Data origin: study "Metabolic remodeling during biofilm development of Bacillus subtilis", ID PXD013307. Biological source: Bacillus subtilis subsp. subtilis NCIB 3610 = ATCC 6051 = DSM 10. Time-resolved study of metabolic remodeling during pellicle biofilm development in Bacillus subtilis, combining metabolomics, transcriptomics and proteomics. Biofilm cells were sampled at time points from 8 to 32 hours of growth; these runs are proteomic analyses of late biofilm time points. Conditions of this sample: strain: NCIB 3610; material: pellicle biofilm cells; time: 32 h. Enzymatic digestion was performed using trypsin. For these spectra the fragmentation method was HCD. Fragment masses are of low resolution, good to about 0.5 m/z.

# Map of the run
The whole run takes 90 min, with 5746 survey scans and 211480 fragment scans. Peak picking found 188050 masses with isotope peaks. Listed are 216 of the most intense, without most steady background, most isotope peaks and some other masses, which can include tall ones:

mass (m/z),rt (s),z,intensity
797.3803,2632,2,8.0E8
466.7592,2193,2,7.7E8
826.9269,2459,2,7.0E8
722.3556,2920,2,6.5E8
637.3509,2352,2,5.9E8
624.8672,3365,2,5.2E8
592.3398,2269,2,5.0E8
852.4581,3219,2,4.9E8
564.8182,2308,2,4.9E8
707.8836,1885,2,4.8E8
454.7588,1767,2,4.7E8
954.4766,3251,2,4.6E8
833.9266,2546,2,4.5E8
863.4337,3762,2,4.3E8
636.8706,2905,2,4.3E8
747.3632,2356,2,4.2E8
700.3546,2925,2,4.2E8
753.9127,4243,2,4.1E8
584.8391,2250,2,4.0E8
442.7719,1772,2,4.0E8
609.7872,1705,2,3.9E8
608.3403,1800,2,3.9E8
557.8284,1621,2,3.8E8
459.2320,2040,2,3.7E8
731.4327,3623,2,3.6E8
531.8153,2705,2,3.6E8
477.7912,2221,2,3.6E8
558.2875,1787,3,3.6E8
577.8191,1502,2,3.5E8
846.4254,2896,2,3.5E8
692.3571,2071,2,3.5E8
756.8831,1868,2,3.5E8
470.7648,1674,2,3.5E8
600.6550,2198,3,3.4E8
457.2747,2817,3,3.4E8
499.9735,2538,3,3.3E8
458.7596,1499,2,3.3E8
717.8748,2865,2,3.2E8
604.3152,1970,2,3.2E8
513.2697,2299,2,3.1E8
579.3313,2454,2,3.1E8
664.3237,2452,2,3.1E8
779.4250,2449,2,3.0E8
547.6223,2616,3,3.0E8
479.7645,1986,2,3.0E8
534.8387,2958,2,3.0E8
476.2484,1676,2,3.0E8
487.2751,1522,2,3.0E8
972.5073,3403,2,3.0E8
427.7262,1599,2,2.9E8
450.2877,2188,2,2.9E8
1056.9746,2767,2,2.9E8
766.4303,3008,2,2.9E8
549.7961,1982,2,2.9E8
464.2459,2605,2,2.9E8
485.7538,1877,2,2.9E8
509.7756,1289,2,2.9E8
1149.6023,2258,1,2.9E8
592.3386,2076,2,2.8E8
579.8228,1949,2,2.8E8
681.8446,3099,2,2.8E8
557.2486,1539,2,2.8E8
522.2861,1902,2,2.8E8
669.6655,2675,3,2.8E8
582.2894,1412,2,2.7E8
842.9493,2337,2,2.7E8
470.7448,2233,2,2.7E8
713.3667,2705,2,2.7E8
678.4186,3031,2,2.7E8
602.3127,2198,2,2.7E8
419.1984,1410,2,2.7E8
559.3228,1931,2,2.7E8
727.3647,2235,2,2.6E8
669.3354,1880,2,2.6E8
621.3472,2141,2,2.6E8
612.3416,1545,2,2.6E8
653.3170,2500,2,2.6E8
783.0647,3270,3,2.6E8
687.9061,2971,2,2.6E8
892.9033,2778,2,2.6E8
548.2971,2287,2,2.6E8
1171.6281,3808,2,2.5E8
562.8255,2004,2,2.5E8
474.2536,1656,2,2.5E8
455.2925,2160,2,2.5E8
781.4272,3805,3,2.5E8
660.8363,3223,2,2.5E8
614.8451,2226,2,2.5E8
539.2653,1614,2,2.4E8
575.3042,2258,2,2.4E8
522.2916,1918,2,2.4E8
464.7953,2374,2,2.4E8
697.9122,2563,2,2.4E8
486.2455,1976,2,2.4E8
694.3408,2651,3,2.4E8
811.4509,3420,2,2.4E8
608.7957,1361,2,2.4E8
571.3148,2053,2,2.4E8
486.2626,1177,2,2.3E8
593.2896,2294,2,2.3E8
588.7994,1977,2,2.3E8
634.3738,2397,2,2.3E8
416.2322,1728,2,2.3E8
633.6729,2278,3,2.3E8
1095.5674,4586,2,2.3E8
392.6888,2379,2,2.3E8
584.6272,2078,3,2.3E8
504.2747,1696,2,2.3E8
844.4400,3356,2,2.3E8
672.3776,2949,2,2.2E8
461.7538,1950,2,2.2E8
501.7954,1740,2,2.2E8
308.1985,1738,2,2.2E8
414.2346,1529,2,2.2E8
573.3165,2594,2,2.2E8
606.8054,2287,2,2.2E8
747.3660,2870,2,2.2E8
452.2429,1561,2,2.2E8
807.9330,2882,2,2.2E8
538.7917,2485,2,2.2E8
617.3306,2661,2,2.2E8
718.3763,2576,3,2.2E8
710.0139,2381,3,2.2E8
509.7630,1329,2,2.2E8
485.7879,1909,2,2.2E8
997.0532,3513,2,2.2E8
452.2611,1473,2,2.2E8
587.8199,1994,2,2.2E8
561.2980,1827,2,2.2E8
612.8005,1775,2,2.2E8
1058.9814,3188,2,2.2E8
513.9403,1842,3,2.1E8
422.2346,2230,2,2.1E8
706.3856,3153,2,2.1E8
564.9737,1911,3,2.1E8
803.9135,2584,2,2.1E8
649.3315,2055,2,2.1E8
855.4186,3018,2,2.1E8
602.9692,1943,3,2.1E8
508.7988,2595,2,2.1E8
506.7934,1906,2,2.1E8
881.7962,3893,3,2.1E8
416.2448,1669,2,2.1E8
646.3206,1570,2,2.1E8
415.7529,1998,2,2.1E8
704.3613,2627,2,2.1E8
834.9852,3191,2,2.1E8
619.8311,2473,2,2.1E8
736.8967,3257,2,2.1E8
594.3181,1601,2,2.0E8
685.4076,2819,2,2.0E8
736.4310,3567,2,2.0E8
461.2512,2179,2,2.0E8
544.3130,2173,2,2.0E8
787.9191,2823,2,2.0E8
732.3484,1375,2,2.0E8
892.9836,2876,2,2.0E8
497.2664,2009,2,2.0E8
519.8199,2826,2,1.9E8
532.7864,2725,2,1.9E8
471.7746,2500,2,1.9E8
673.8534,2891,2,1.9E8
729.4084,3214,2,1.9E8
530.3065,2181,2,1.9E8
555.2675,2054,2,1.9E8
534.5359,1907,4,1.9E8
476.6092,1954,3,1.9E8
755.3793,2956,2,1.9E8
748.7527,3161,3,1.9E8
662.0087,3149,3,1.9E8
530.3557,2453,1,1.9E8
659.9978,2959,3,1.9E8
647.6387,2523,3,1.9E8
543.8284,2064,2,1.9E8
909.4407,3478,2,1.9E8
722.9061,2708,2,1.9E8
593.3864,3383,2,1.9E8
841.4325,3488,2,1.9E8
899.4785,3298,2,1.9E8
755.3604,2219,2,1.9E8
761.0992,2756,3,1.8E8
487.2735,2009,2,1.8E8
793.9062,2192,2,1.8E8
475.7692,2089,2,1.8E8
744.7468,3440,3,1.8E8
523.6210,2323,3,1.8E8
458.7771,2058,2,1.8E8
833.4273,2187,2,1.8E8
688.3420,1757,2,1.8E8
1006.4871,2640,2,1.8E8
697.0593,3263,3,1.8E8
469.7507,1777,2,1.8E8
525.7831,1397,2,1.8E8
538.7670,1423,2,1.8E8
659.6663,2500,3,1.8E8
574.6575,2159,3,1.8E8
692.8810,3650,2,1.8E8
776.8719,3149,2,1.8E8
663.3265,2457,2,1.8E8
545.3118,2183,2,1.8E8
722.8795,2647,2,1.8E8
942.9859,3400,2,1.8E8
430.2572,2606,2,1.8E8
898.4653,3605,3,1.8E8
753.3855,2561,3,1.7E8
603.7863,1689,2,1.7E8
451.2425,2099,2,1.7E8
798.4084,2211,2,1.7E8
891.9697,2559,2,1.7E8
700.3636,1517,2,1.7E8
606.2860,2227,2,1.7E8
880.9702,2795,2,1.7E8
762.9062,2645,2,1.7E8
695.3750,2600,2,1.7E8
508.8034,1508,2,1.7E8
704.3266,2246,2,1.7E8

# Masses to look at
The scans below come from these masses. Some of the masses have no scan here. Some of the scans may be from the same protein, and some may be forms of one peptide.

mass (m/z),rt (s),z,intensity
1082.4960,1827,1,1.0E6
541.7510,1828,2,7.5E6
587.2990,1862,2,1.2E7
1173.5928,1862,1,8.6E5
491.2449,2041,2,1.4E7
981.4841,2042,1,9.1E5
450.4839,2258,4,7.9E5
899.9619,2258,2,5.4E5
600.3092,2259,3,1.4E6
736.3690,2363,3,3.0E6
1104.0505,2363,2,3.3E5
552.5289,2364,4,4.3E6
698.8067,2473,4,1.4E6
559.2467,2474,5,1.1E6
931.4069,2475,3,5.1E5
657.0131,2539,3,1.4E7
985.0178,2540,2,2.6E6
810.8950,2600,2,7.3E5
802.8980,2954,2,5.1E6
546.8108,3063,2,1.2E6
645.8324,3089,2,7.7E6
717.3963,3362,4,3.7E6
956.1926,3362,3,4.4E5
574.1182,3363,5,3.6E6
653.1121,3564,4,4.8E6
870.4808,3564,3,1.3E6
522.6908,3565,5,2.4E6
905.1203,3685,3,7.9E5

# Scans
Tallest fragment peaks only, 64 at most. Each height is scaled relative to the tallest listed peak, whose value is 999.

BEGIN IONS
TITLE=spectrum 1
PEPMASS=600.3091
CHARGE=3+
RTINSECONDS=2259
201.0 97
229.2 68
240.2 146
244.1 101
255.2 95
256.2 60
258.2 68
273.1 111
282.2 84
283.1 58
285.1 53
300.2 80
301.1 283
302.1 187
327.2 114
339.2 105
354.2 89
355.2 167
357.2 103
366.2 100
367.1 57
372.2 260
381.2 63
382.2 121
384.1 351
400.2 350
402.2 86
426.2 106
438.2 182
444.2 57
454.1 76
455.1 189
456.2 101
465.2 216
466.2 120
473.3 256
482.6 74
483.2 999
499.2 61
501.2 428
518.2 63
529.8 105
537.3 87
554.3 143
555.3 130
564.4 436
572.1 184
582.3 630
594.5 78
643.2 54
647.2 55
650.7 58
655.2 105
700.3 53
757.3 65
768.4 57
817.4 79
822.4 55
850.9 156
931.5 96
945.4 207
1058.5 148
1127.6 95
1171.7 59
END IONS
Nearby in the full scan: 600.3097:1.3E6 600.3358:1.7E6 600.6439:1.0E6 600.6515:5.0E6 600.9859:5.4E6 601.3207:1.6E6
Top hit: EKWDIPVYLHQNEK (confidence 0.99)
Protein: Probable metallo-hydrolase YqgX (yqgX, P54501)
Ions assigned:
| m/z | ion |
|---|---|
| 564.4 | y9++ |
| 501.2 | y4-NH3 |
| 372.2 | y3-H2O |
| 240.2 | b2-H2O |
| 655.2 | y5 or b5-NH3 |
| 931.5 | y7 |
| 1127.6 | y9 |
| 594.5 | parent-H2O+++ |
| 518.2 | y4 |
| 768.4 | y6 |
| 444.2 | b3 |

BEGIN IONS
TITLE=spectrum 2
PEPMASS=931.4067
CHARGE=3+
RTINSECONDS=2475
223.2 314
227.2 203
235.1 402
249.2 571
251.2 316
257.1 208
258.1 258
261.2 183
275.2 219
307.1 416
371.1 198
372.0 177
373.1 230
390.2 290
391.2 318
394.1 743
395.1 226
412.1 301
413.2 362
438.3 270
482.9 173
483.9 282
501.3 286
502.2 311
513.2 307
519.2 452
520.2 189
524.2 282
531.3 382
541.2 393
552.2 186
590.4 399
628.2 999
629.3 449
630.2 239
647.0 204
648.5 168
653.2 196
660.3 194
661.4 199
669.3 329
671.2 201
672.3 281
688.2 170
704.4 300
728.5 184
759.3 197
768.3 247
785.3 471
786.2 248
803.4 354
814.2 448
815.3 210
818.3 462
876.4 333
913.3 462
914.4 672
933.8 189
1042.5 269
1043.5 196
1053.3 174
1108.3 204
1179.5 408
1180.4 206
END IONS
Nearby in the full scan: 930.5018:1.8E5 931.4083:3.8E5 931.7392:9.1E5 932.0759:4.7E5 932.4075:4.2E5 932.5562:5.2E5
Top hit: IYC[Carbamidomethyl]NHASFDNDYIHIDWPHSC[Carbamidomethyl]K (confidence 0.99)
Protein: 2-hydroxy-3-keto-5-methylthiopentenyl-1-phosphate phosphatase (mtnX, O31667)
Ions assigned:
| m/z | ion |
|---|---|
| 628.2 | y5 |
| 394.1 | y3 |
| 249.2 | a2 |
| 629.3 | y5 isotope |
| 814.2 | y6 |
| 307.1 | y2 |
| 1179.5 | y9 |
| 590.4 | y9++ |
| 531.3 | y4 |
| 669.3 | b11++ |
| 524.2 | y12+++ |
| 1042.5 | y8 |
| 395.1 | y3 isotope |
| 815.3 | y6 isotope |
| 1180.4 | y9 isotope |
| 1108.3 | b9 |
| 647.0 | y10++ |
| 671.2 | b5-NH3 |
| 759.3 | b6 |
| 1043.5 | y8 isotope |
| 728.5 | y11++ |
| 1053.3 | y17++ |
| 688.2 | b5 |

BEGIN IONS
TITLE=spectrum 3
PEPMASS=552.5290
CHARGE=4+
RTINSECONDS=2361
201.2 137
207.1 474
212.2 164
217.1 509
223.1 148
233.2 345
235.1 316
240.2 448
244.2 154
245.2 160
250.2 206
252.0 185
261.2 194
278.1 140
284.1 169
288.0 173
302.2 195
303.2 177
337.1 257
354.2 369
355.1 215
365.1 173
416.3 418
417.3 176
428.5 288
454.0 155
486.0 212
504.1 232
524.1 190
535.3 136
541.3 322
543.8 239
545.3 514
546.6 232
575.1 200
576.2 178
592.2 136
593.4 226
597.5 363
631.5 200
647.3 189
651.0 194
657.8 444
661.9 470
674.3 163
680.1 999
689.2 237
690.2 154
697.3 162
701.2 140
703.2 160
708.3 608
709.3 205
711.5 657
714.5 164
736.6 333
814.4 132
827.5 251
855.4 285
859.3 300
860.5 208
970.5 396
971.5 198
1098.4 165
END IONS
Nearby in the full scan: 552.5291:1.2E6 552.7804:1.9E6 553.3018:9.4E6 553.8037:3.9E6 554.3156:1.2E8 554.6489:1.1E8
Top hit: EQNLNHLPYQDFYEIRK (confidence 0.99)
Protein: 2-hydroxy-3-keto-5-methylthiopentenyl-1-phosphate phosphatase (mtnX, O31667)
Ions assigned:
| m/z | ion |
|---|---|
| 680.1 | y10++ |
| 708.3 | y5 |
| 545.3 | y4 |
| 416.3 | y3 |
| 970.5 | y7 |
| 736.6 | y11++ |
| 855.4 | y6 |
| 709.3 | y5 isotope |
| 631.5 | y9++ |
| 971.5 | y7 isotope |
| 303.2 | y2 |
| 1098.4 | y8 |

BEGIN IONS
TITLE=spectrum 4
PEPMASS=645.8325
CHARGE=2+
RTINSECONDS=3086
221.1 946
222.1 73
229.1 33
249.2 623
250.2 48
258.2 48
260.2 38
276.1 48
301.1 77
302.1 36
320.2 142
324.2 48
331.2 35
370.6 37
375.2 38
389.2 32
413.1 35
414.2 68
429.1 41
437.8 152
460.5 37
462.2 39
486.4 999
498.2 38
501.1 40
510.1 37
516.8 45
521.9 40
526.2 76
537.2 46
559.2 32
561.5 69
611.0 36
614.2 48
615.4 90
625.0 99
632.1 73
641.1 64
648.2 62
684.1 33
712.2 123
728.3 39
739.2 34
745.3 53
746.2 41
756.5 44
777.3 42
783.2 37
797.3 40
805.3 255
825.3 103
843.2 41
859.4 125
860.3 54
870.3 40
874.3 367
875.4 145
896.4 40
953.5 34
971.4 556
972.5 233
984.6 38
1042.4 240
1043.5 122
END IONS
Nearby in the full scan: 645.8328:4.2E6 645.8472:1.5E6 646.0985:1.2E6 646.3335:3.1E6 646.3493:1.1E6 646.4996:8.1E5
Top hit: TFAPPEWMALK (confidence 0.99)
Protein: 2-hydroxy-3-keto-5-methylthiopentenyl-1-phosphate phosphatase (mtnX, O31667)
Ions assigned:
| m/z | ion |
|---|---|
| 486.4 | y8++ |
| 221.1 | a2 |
| 249.2 | b2 |
| 971.4 | y8 |
| 874.3 | y7 |
| 1042.4 | y9 |
| 972.5 | y8 isotope |
| 437.8 | y7++ |
| 875.4 | y7 isotope |
| 320.2 | b3 |
| 1043.5 | y9 isotope |
| 648.2 | y5 |
| 777.3 | y6 |
| 462.2 | y4 |
| 260.2 | y2 |
| 331.2 | y3 |
| 953.5 | y8-H2O |

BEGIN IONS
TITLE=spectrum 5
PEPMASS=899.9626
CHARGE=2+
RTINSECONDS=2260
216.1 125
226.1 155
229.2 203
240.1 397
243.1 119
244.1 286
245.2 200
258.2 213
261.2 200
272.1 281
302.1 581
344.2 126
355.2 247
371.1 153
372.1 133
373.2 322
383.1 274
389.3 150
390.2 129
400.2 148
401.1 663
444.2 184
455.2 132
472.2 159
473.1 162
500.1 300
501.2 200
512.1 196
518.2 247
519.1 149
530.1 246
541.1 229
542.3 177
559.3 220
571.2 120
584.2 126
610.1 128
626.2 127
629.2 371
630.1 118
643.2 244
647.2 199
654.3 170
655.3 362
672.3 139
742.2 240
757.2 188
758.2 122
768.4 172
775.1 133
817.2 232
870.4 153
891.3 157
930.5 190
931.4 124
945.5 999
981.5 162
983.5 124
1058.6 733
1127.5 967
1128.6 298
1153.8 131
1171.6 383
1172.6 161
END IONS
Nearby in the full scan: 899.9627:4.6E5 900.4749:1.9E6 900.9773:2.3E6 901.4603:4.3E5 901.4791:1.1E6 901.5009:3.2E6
The same neutral mass as scan 1, at another charge and at about the same time. Recurring here: scan 1's b3, y4, y6, y7 and y9.
Top hit: EKWDIPVYLHQNEK (confidence 0.90) / EKWDIPVYLHQENK (confidence 0.10)
Protein: Probable metallo-hydrolase YqgX (yqgX, P54501)
Ions assigned (top candidate):
| m/z | ion |
|---|---|
| 1127.5 | y9 |
| 240.1 | b2-H2O |
| 655.3 | y5 |
| 1128.6 | y9 isotope |
| 518.2 | y4 |
| 541.1 | b4-H2O |
| 559.3 | b4 |
| 258.2 | b2 |
| 444.2 | b3 |
| 768.4 | y6 |
| 654.3 | b5-H2O |
| 672.3 | b5 |
| 931.4 | y7 |

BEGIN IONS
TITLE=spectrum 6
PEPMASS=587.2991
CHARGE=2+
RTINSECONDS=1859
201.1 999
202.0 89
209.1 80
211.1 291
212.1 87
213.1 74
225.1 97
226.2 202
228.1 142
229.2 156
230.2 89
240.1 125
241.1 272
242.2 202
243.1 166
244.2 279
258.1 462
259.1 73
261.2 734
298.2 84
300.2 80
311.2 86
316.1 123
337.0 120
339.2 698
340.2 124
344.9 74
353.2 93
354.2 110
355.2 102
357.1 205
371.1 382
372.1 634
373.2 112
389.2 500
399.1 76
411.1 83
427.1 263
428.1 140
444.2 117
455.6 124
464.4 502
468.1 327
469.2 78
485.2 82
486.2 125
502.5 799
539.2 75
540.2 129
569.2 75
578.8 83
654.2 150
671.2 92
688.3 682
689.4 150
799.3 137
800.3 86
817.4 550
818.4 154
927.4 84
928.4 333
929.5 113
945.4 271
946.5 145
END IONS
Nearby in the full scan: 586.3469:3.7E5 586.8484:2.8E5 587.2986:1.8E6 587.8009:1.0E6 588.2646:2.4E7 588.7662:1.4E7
Top hit: EVQEWLQNK (confidence 0.99)
Protein: 2-hydroxy-3-keto-5-methylthiopentenyl-1-phosphate phosphatase (mtnX, O31667)
Ions assigned:
| m/z | ion |
|---|---|
| 201.1 | a2 |
| 261.2 | y2 |
| 339.2 | b3-H2O |
| 688.3 | y5 |
| 372.1 | y3-NH3 |
| 817.4 | y6 |
| 389.2 | y3 |
| 371.1 | y3-H2O |
| 468.1 | b4-H2O |
| 211.1 | b2-H2O |
| 945.4 | y7 |
| 357.1 | b3 |
| 229.2 | b2 |
| 818.4 | y6 isotope |
| 689.4 | y5 isotope |
| 654.2 | b5-H2O |
| 946.5 | y7 isotope |
| 486.2 | b4 |
| 373.2 | y3-NH3 isotope |
| 927.4 | y7-H2O |
| 485.2 | y4-NH3 |
| 344.9 | y5++ |

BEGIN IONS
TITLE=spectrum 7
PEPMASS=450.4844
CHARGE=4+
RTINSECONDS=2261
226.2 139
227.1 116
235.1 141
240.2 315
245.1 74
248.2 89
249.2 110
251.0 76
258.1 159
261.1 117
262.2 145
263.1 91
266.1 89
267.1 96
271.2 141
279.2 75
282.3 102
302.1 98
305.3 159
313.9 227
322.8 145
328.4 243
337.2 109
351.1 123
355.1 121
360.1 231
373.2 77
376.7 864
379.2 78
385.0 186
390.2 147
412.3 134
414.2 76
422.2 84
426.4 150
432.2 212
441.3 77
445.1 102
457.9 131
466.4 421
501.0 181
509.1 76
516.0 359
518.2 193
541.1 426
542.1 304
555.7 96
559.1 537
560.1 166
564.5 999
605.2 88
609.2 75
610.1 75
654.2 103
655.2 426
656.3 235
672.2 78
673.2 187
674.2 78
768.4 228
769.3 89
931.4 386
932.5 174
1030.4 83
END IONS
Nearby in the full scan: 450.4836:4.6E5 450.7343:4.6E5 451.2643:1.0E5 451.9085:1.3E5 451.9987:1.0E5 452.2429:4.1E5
Same neutral mass as scan 5, at another charge and at about the same time. Recurring here: scan 5's b2, b4, b5, y4, y5, y6 and y7.
Top hit: EKWDIPVYLHQNEK (confidence 0.99)
Protein: Probable metallo-hydrolase YqgX (yqgX, P54501)
Ions assigned:
| m/z | ion |
|---|---|
| 564.5 | y9++ |
| 376.7 | y9+++ |
| 559.1 | b4 |
| 541.1 | b4-H2O |
| 655.2 | y5 |
| 466.4 | y7++ |
| 931.4 | y7 |
| 516.0 | y8++ |
| 240.2 | b2-H2O |
| 328.4 | y5++ |
| 656.3 | y5 isotope |
| 768.4 | y6 |
| 518.2 | y4 |
| 932.5 | y7 isotope |
| 560.1 | b4 isotope |
| 258.1 | b2 |
| 390.2 | y3 |
| 1030.4 | y8 |
| 672.2 | b5 |
| 373.2 | y3-NH3 |
| 414.2 | y10+++ |

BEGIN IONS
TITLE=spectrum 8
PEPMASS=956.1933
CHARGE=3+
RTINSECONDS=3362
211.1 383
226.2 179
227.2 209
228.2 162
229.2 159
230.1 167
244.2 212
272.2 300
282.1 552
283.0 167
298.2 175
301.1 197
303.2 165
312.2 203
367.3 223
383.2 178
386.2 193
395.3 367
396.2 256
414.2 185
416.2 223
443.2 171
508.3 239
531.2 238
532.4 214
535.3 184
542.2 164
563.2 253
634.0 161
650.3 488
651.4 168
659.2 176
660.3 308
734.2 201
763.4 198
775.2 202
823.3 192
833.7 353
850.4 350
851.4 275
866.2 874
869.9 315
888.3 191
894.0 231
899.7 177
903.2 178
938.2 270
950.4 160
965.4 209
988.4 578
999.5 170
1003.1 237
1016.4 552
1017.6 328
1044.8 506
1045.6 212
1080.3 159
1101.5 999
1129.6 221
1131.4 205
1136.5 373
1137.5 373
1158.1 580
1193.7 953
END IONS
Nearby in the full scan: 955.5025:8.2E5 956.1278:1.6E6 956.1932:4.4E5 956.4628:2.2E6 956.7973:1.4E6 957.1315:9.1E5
Top hit: GLTPLAILLTHAHFDHIGALDEVREK (confidence 0.90)
Protein: Probable metallo-hydrolase YqgX (yqgX, P54501)
Ions assigned:
| m/z | ion |
|---|---|
| 1101.5 | y19++ |
| 866.2 | y23+++ |
| 988.4 | y17++ |
| 1016.4 | y9 |
| 1044.8 | y18++ |
| 833.7 | y14++ or y22+++ |
| 1017.6 | y9 isotope |
| 869.9 | b16++ |
| 660.3 | y5 |
| 272.2 | b3 |
| 531.2 | y4 |
| 1129.6 | y10 |
| 244.2 | a3 |
| 775.2 | y6 |
| 888.3 | y7 |
| 414.2 | y3-H2O |
| 535.3 | b6-H2O |
| 899.7 | y24+++ |
| 659.2 | y17+++ |
| 999.5 | y9-NH3 |
| 634.0 | y11++ |
| 950.4 | parent-H2O+++ |

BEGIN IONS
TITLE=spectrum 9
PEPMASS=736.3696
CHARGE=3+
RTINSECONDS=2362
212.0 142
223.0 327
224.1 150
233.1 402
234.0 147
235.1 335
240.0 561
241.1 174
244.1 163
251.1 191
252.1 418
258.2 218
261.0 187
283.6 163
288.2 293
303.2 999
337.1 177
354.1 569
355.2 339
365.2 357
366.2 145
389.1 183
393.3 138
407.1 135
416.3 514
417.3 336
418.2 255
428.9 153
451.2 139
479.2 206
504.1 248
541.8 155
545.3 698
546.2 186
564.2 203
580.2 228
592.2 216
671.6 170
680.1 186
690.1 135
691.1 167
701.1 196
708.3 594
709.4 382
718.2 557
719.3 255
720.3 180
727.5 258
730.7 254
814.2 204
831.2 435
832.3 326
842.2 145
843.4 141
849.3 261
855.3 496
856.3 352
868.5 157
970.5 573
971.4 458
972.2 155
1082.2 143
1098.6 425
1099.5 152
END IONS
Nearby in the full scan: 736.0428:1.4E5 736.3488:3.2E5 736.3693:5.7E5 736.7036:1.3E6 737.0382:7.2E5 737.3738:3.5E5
Same neutral mass as scan 3, at another charge and at about the same time. Recurring here: that scan's y2, y3, y4, y5, y6, y7, y8 and y10++.
Top hit: EQNLNHLPYQDFYEIRK (confidence 0.99)
Protein: 2-hydroxy-3-keto-5-methylthiopentenyl-1-phosphate phosphatase (mtnX, O31667)
Ions assigned:
| m/z | ion |
|---|---|
| 303.2 | y2 |
| 545.3 | y4 |
| 708.3 | y5 |
| 970.5 | y7 |
| 354.1 | b3-H2O |
| 240.0 | b2-H2O |
| 416.3 | y3 |
| 855.3 | y6 |
| 1098.6 | y8 |
| 856.3 | y6 isotope |
| 849.3 | b7 |
| 727.5 | y11-H2O++ |
| 730.7 | parent-H2O+++ |
| 258.2 | b2 |
| 680.1 | y10++ |
| 546.2 | y4 isotope |
| 1099.5 | y8 isotope |

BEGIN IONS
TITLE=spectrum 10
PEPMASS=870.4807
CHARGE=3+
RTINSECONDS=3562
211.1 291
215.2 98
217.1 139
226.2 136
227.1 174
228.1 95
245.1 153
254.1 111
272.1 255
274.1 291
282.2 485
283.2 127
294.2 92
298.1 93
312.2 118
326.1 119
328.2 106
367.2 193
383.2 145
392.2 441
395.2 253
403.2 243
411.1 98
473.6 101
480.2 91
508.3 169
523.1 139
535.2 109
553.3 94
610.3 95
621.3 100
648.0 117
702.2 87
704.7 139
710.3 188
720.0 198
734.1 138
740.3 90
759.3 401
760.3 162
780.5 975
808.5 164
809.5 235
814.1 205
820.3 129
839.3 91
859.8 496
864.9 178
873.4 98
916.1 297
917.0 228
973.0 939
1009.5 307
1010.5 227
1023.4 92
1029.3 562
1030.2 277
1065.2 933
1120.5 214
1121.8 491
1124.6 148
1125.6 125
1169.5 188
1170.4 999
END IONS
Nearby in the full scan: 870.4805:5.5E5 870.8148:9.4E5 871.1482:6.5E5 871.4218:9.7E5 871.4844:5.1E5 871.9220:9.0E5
Compared with scan 8, this peptide measures about 257.14 Da lighter. The peaks in common include scan 8's b3. Moved by the same mass, divided by the ion's charge: that scan's y4 to 274.1 (y2 here), y5 to 403.2 (y3 here), y9 to 759.3 (y7 here), y17++ to 859.8 (y15++ here), y18++ to 916.1 (y16++ here).
Top hit: GLTPLAILLTHAHFDHIGALDEVR (confidence 0.99)
Protein: Probable metallo-hydrolase YqgX (yqgX, P54501)
Ions assigned:
| m/z | ion |
|---|---|
| 780.5 | y21+++ |
| 1029.3 | y18++ |
| 859.8 | y15++ |
| 759.3 | y7 |
| 1009.5 | y9 |
| 916.1 | y16++ |
| 274.1 | y2 |
| 272.1 | b3 |
| 403.2 | y3 |
| 1010.5 | y9 isotope |
| 814.1 | y22+++ |
| 760.3 | y7 isotope |
| 1124.6 | y10 |
| 1125.6 | y10 isotope |
| 254.1 | b3-H2O |
| 553.3 | b6 |
| 740.3 | y13++ |
| 702.2 | y6 |

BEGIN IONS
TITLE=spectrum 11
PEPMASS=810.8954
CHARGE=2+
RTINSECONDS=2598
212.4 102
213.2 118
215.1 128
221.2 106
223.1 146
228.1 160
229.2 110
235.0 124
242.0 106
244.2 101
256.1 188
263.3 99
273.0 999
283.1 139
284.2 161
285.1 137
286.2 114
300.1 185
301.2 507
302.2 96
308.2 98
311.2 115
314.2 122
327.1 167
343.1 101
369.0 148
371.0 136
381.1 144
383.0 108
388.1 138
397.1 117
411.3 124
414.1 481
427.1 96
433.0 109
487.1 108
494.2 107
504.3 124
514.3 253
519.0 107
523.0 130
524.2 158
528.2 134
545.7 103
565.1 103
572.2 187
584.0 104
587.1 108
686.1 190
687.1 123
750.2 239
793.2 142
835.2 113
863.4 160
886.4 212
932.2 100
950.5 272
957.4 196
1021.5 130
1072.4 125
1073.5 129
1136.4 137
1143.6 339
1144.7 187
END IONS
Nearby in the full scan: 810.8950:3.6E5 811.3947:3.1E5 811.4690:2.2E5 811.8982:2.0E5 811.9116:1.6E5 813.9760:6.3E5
Top hit: NWLADASLNGSGM[Oxidation]LR (confidence 0.99)
Protein: Probable metallo-hydrolase YqgX (yqgX, P54501)
Ions assigned:
| m/z | ion |
|---|---|
| 273.0 | a2 |
| 301.2 | b2 |
| 414.1 | b3 |
| 950.5 | y9 |
| 750.2 | y7 |
| 957.4 | a9 |
| 572.2 | a5 |
| 863.4 | y8 |
| 283.1 | b2-H2O |
| 1136.4 | y11 |
| 1021.5 | y10 |
| 397.1 | b3-NH3 |

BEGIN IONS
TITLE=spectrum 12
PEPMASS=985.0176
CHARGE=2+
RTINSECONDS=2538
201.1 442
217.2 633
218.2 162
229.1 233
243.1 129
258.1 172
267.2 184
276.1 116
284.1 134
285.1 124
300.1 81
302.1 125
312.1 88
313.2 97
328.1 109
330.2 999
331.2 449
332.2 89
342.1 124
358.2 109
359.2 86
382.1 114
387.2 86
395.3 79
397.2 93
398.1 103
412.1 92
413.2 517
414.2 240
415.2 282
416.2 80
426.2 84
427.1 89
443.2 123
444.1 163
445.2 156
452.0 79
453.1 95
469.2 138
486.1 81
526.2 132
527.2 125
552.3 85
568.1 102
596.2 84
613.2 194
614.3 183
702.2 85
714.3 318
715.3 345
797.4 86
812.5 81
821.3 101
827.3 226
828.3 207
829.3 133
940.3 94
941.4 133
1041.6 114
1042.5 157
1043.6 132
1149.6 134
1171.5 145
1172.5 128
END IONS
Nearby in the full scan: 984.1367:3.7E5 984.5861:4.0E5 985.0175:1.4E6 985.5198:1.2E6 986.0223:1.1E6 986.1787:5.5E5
Top hit: TDLIGGNQETLLTSIHEK (confidence 0.99)
Protein: Probable metallo-hydrolase YqgX (yqgX, P54501)
Ions assigned:
| m/z | ion |
|---|---|
| 330.2 | b3 |
| 217.2 | b2 |
| 413.2 | y3 |
| 714.3 | y6 |
| 415.2 | a4 |
| 827.3 | y7 |
| 613.2 | y5 |
| 258.1 | y2-H2O |
| 526.2 | y4 |
| 302.1 | a3 |
| 443.2 | b4 |
| 276.1 | y2 |
| 1041.6 | y9 |
| 940.3 | y8 |
| 312.1 | b3-H2O |
| 596.2 | y5-NH3 |
| 395.3 | y3-H2O |

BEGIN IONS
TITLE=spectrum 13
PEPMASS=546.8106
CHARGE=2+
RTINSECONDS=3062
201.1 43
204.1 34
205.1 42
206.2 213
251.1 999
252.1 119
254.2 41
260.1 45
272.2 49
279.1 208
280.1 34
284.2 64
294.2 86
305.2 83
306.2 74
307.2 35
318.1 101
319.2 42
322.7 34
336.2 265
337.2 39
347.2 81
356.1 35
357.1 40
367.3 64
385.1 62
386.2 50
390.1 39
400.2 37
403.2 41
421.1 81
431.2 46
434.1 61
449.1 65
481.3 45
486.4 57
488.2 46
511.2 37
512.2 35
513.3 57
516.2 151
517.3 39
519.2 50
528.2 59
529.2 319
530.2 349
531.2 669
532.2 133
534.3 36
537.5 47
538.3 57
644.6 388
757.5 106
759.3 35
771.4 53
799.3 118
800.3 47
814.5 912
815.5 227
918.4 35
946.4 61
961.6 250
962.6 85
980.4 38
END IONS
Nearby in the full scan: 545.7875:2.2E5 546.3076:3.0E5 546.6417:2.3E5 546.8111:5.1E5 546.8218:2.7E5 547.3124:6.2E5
Top hit: MFGLLPSSLK (confidence 0.99)
Protein: 2-hydroxy-3-keto-5-methylthiopentenyl-1-phosphate phosphatase (mtnX, O31667)
Ions assigned:
| m/z | ion |
|---|---|
| 251.1 | a2 |
| 814.5 | y8 |
| 531.2 | y5 |
| 644.6 | y6 |
| 336.2 | b3 |
| 961.6 | y9 |
| 815.5 | y8 isotope |
| 279.1 | b2 |
| 532.2 | y5 isotope |
| 757.5 | y7 |
| 318.1 | b3-H2O |
| 962.6 | y9 isotope |
| 347.2 | y3 |
| 449.1 | b4 |
| 946.4 | b9 |
| 513.3 | y5-H2O |
| 431.2 | b4-H2O |
| 481.3 | y9++ |
| 260.1 | y2 |
| 534.3 | a5 |
| 322.7 | y6++ |

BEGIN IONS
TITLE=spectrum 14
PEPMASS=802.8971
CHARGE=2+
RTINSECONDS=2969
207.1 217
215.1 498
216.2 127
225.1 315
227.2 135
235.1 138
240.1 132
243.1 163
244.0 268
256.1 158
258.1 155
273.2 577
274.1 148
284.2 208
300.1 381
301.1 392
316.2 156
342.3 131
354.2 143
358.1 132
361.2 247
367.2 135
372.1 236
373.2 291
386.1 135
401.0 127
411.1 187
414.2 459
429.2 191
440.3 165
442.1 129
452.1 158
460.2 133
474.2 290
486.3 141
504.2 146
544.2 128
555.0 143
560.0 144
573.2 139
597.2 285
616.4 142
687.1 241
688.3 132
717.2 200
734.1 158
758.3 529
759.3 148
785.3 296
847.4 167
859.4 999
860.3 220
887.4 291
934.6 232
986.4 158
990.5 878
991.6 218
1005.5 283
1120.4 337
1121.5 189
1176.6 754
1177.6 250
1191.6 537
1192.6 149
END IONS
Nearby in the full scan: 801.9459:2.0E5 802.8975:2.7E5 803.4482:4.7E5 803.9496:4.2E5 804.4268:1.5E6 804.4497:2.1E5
Compared with scan 11, this peptide measures about 16.00 Da lighter. Recurring here: that scan's b2 and b3. Moved by the same mass: scan 11's y8 to 847.4, y9 to 934.6, y10 to 1005.5, y11 to 1120.4.
Top hit: NWLADASLNGSGMLR (confidence 0.99)
Protein: Probable metallo-hydrolase YqgX (yqgX, P54501)
Ions assigned:
| m/z | ion |
|---|---|
| 273.2 | a2 |
| 1191.6 | y12 |
| 758.3 | b7 |
| 414.2 | b3 |
| 301.1 | b2 |
| 1120.4 | y11 |
| 1005.5 | y10 |
| 934.6 | y9 |
| 284.2 | b2-NH3 |
| 1121.5 | y11 isotope |
| 847.4 | y8 |
| 1192.6 | y12 isotope |
| 759.3 | b7 isotope |
| 386.1 | a3 |

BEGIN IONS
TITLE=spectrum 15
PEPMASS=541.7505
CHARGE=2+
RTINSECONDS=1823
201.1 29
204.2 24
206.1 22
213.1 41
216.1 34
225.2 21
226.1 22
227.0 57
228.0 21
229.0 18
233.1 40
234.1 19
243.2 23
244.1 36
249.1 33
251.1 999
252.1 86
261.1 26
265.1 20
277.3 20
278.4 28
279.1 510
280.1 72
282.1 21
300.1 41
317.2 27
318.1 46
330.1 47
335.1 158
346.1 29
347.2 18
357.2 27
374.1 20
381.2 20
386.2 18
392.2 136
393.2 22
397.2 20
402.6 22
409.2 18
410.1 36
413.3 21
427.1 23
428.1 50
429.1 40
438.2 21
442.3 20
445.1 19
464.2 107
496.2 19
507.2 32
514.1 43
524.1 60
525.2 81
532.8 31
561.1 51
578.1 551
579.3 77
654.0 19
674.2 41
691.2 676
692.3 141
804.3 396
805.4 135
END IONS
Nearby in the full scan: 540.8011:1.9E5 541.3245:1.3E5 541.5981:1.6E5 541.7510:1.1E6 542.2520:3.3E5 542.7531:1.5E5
Top hit: DYLLNEC[Carbamidomethyl]R (confidence 0.99)
Protein: 2-hydroxy-3-keto-5-methylthiopentenyl-1-phosphate phosphatase (mtnX, O31667)
Ions assigned:
| m/z | ion |
|---|---|
| 251.1 | a2 |
| 691.2 | y5 |
| 578.1 | y4 |
| 279.1 | b2 |
| 804.3 | y6 |
| 335.1 | y2 |
| 692.3 | y5 isotope |
| 392.2 | b3 |
| 805.4 | y6 isotope |
| 464.2 | y3 |
| 579.3 | y4 isotope |
| 561.1 | y4-NH3 |
| 318.1 | y2-NH3 |
| 317.2 | y2-H2O |
| 261.1 | b2-H2O |
| 393.2 | b3 isotope |
| 374.1 | b3-H2O |

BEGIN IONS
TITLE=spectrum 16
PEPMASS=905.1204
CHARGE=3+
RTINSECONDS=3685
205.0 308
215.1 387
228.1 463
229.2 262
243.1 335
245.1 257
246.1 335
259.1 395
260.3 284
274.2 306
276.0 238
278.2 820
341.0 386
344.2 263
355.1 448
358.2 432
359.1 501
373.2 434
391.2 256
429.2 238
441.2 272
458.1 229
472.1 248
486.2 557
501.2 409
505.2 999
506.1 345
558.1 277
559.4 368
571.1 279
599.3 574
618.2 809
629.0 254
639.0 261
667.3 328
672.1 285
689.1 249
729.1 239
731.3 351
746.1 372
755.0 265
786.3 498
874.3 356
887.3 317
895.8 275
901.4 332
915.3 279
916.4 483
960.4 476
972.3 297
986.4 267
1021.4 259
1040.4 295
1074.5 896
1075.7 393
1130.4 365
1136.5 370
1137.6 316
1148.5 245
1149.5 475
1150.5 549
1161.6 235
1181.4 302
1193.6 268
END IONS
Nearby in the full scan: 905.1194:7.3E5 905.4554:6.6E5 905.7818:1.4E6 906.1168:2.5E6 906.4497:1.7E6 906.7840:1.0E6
Top hit: KPFIIC[Carbamidomethyl]DFDGTITMNDNIINIMK (confidence 0.99)
Protein: 2-hydroxy-3-keto-5-methylthiopentenyl-1-phosphate phosphatase (mtnX, O31667)
Ions assigned:
| m/z | ion |
|---|---|
| 505.2 | y4 |
| 1074.5 | y9 |
| 278.2 | y2 |
| 618.2 | y5 |
| 599.3 | b5 |
| 486.2 | b4 |
| 960.4 | y8 |
| 355.1 | b3-H2O |
| 373.2 | b3 |
| 1136.5 | b9 |
| 874.3 | b7 |
| 731.3 | y6 |
| 506.1 | y4 isotope |
| 1137.6 | b9 isotope |
| 1193.6 | b10 |
| 755.0 | b13++ |
| 1021.4 | b8 |
| 391.2 | y3 |

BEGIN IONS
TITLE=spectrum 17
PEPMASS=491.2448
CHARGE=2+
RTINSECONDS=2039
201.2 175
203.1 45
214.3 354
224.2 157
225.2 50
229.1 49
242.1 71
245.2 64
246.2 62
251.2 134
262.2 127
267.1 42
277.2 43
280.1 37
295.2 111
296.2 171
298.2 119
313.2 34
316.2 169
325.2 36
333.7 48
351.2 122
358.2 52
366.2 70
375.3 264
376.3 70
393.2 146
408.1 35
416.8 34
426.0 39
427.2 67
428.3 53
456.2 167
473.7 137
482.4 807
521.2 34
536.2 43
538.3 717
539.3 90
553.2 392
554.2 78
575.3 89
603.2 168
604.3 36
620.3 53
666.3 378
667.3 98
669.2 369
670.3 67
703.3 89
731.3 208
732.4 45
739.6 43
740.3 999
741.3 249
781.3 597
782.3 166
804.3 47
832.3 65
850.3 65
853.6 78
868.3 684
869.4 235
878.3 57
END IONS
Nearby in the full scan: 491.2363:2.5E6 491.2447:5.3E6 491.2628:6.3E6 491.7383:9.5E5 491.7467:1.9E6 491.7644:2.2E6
Top hit: LSDLC[Carbamidomethyl]FAR (confidence 0.99)
Protein: 2-hydroxy-3-keto-5-methylthiopentenyl-1-phosphate phosphatase (mtnX, O31667)
Ions assigned:
| m/z | ion |
|---|---|
| 482.4 | parent-H2O++ |
| 868.3 | y7 |
| 781.3 | y6 |
| 553.2 | y4 |
| 666.3 | y5 |
| 869.4 | y7 isotope |
| 201.2 | b2 |
| 316.2 | b3 |
| 782.3 | y6 isotope |
| 393.2 | y3 |
| 298.2 | b3-H2O |
| 667.3 | y5 isotope |
| 554.2 | y4 isotope |
| 850.3 | y7-H2O |
| 229.1 | y2-NH3 |
| 333.7 | y5++ |
| 536.2 | y4-NH3 |
| 277.2 | y4++ |

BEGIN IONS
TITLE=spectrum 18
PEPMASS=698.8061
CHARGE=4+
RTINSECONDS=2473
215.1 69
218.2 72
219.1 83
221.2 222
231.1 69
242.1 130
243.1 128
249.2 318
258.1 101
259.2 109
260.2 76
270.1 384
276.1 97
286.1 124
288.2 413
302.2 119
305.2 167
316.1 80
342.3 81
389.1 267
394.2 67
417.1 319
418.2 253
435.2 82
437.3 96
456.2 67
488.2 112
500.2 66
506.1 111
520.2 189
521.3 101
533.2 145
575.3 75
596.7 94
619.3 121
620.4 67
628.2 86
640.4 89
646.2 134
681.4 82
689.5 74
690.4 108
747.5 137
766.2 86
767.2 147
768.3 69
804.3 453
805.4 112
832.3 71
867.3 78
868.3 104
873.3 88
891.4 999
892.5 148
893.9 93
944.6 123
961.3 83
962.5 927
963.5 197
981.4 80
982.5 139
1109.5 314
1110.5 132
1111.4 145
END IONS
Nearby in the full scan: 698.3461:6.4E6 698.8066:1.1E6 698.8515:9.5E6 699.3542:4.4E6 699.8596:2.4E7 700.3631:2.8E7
Top hit: IYC[Carbamidomethyl]NHASFDNDYIHIDWPHSC[Carbamidomethyl]K (confidence 0.60)
Protein: 2-hydroxy-3-keto-5-methylthiopentenyl-1-phosphate phosphatase (mtnX, O31667), if the peptide is right
Ions assigned:
| m/z | ion |
|---|---|
| 891.4 | y14-H2O++ |
| 249.2 | a2 |
| 533.2 | b4-H2O |
| 259.2 | b2-H2O |
| 437.3 | b3 |
| 893.9 | y21+++ |
| 628.2 | y5 |
| 394.2 | y3 |

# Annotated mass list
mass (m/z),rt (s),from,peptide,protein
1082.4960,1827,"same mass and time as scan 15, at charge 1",DYLLNEC[Carbamidomethyl]R,mtnX
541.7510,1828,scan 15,DYLLNEC[Carbamidomethyl]R,mtnX
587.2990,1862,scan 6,EVQEWLQNK,mtnX
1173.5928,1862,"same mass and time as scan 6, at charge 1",EVQEWLQNK,mtnX
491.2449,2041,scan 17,LSDLC[Carbamidomethyl]FAR,mtnX
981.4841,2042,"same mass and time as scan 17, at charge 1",LSDLC[Carbamidomethyl]FAR,mtnX
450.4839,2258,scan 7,EKWDIPVYLHQNEK,yqgX
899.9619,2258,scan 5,EKWDIPVYLHQNEK,yqgX
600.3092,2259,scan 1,EKWDIPVYLHQNEK,yqgX
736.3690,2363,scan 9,EQNLNHLPYQDFYEIRK,mtnX
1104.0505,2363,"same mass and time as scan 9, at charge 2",EQNLNHLPYQDFYEIRK,mtnX
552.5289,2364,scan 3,EQNLNHLPYQDFYEIRK,mtnX
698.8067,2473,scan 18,IYC[Carbamidomethyl]NHASFDNDYIHIDWPHSC[Carbamidomethyl]K (uncertain),"mtnX, if the peptide is right"
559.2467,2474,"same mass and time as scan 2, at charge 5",IYC[Carbamidomethyl]NHASFDNDYIHIDWPHSC[Carbamidomethyl]K,mtnX
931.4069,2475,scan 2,IYC[Carbamidomethyl]NHASFDNDYIHIDWPHSC[Carbamidomethyl]K,mtnX
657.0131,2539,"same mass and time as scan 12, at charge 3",TDLIGGNQETLLTSIHEK,yqgX
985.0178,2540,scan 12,TDLIGGNQETLLTSIHEK,yqgX
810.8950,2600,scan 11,NWLADASLNGSGM[Oxidation]LR,yqgX
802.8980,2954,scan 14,NWLADASLNGSGMLR,yqgX
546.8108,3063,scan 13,MFGLLPSSLK,mtnX
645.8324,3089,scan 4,TFAPPEWMALK,mtnX
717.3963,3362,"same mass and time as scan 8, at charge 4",GLTPLAILLTHAHFDHIGALDEVREK,yqgX
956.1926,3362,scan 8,GLTPLAILLTHAHFDHIGALDEVREK,yqgX
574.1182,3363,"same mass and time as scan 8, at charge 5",GLTPLAILLTHAHFDHIGALDEVREK,yqgX
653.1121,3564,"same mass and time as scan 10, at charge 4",GLTPLAILLTHAHFDHIGALDEVR,yqgX
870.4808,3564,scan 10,GLTPLAILLTHAHFDHIGALDEVR,yqgX
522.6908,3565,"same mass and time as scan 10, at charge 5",GLTPLAILLTHAHFDHIGALDEVR,yqgX
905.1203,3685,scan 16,KPFIIC[Carbamidomethyl]DFDGTITMNDNIINIMK,mtnX

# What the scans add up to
- Scans 1, 5, 7, 8, 10, 11, 12 and 14: 5 peptides of Probable metallo-hydrolase YqgX (yqgX, P54501). These scans cover residues 44-96 and 159-176 of its 211 residues.
- Scans 2, 3, 4, 6, 9, 13, 15, 16 and 17: 8 peptides of 2-hydroxy-3-keto-5-methylthiopentenyl-1-phosphate phosphatase (mtnX, O31667). These scans cover residues 5-38, 55-64, 119-140, 180-212 and 219-227 of its 235 residues. Scan 18 may belong here too.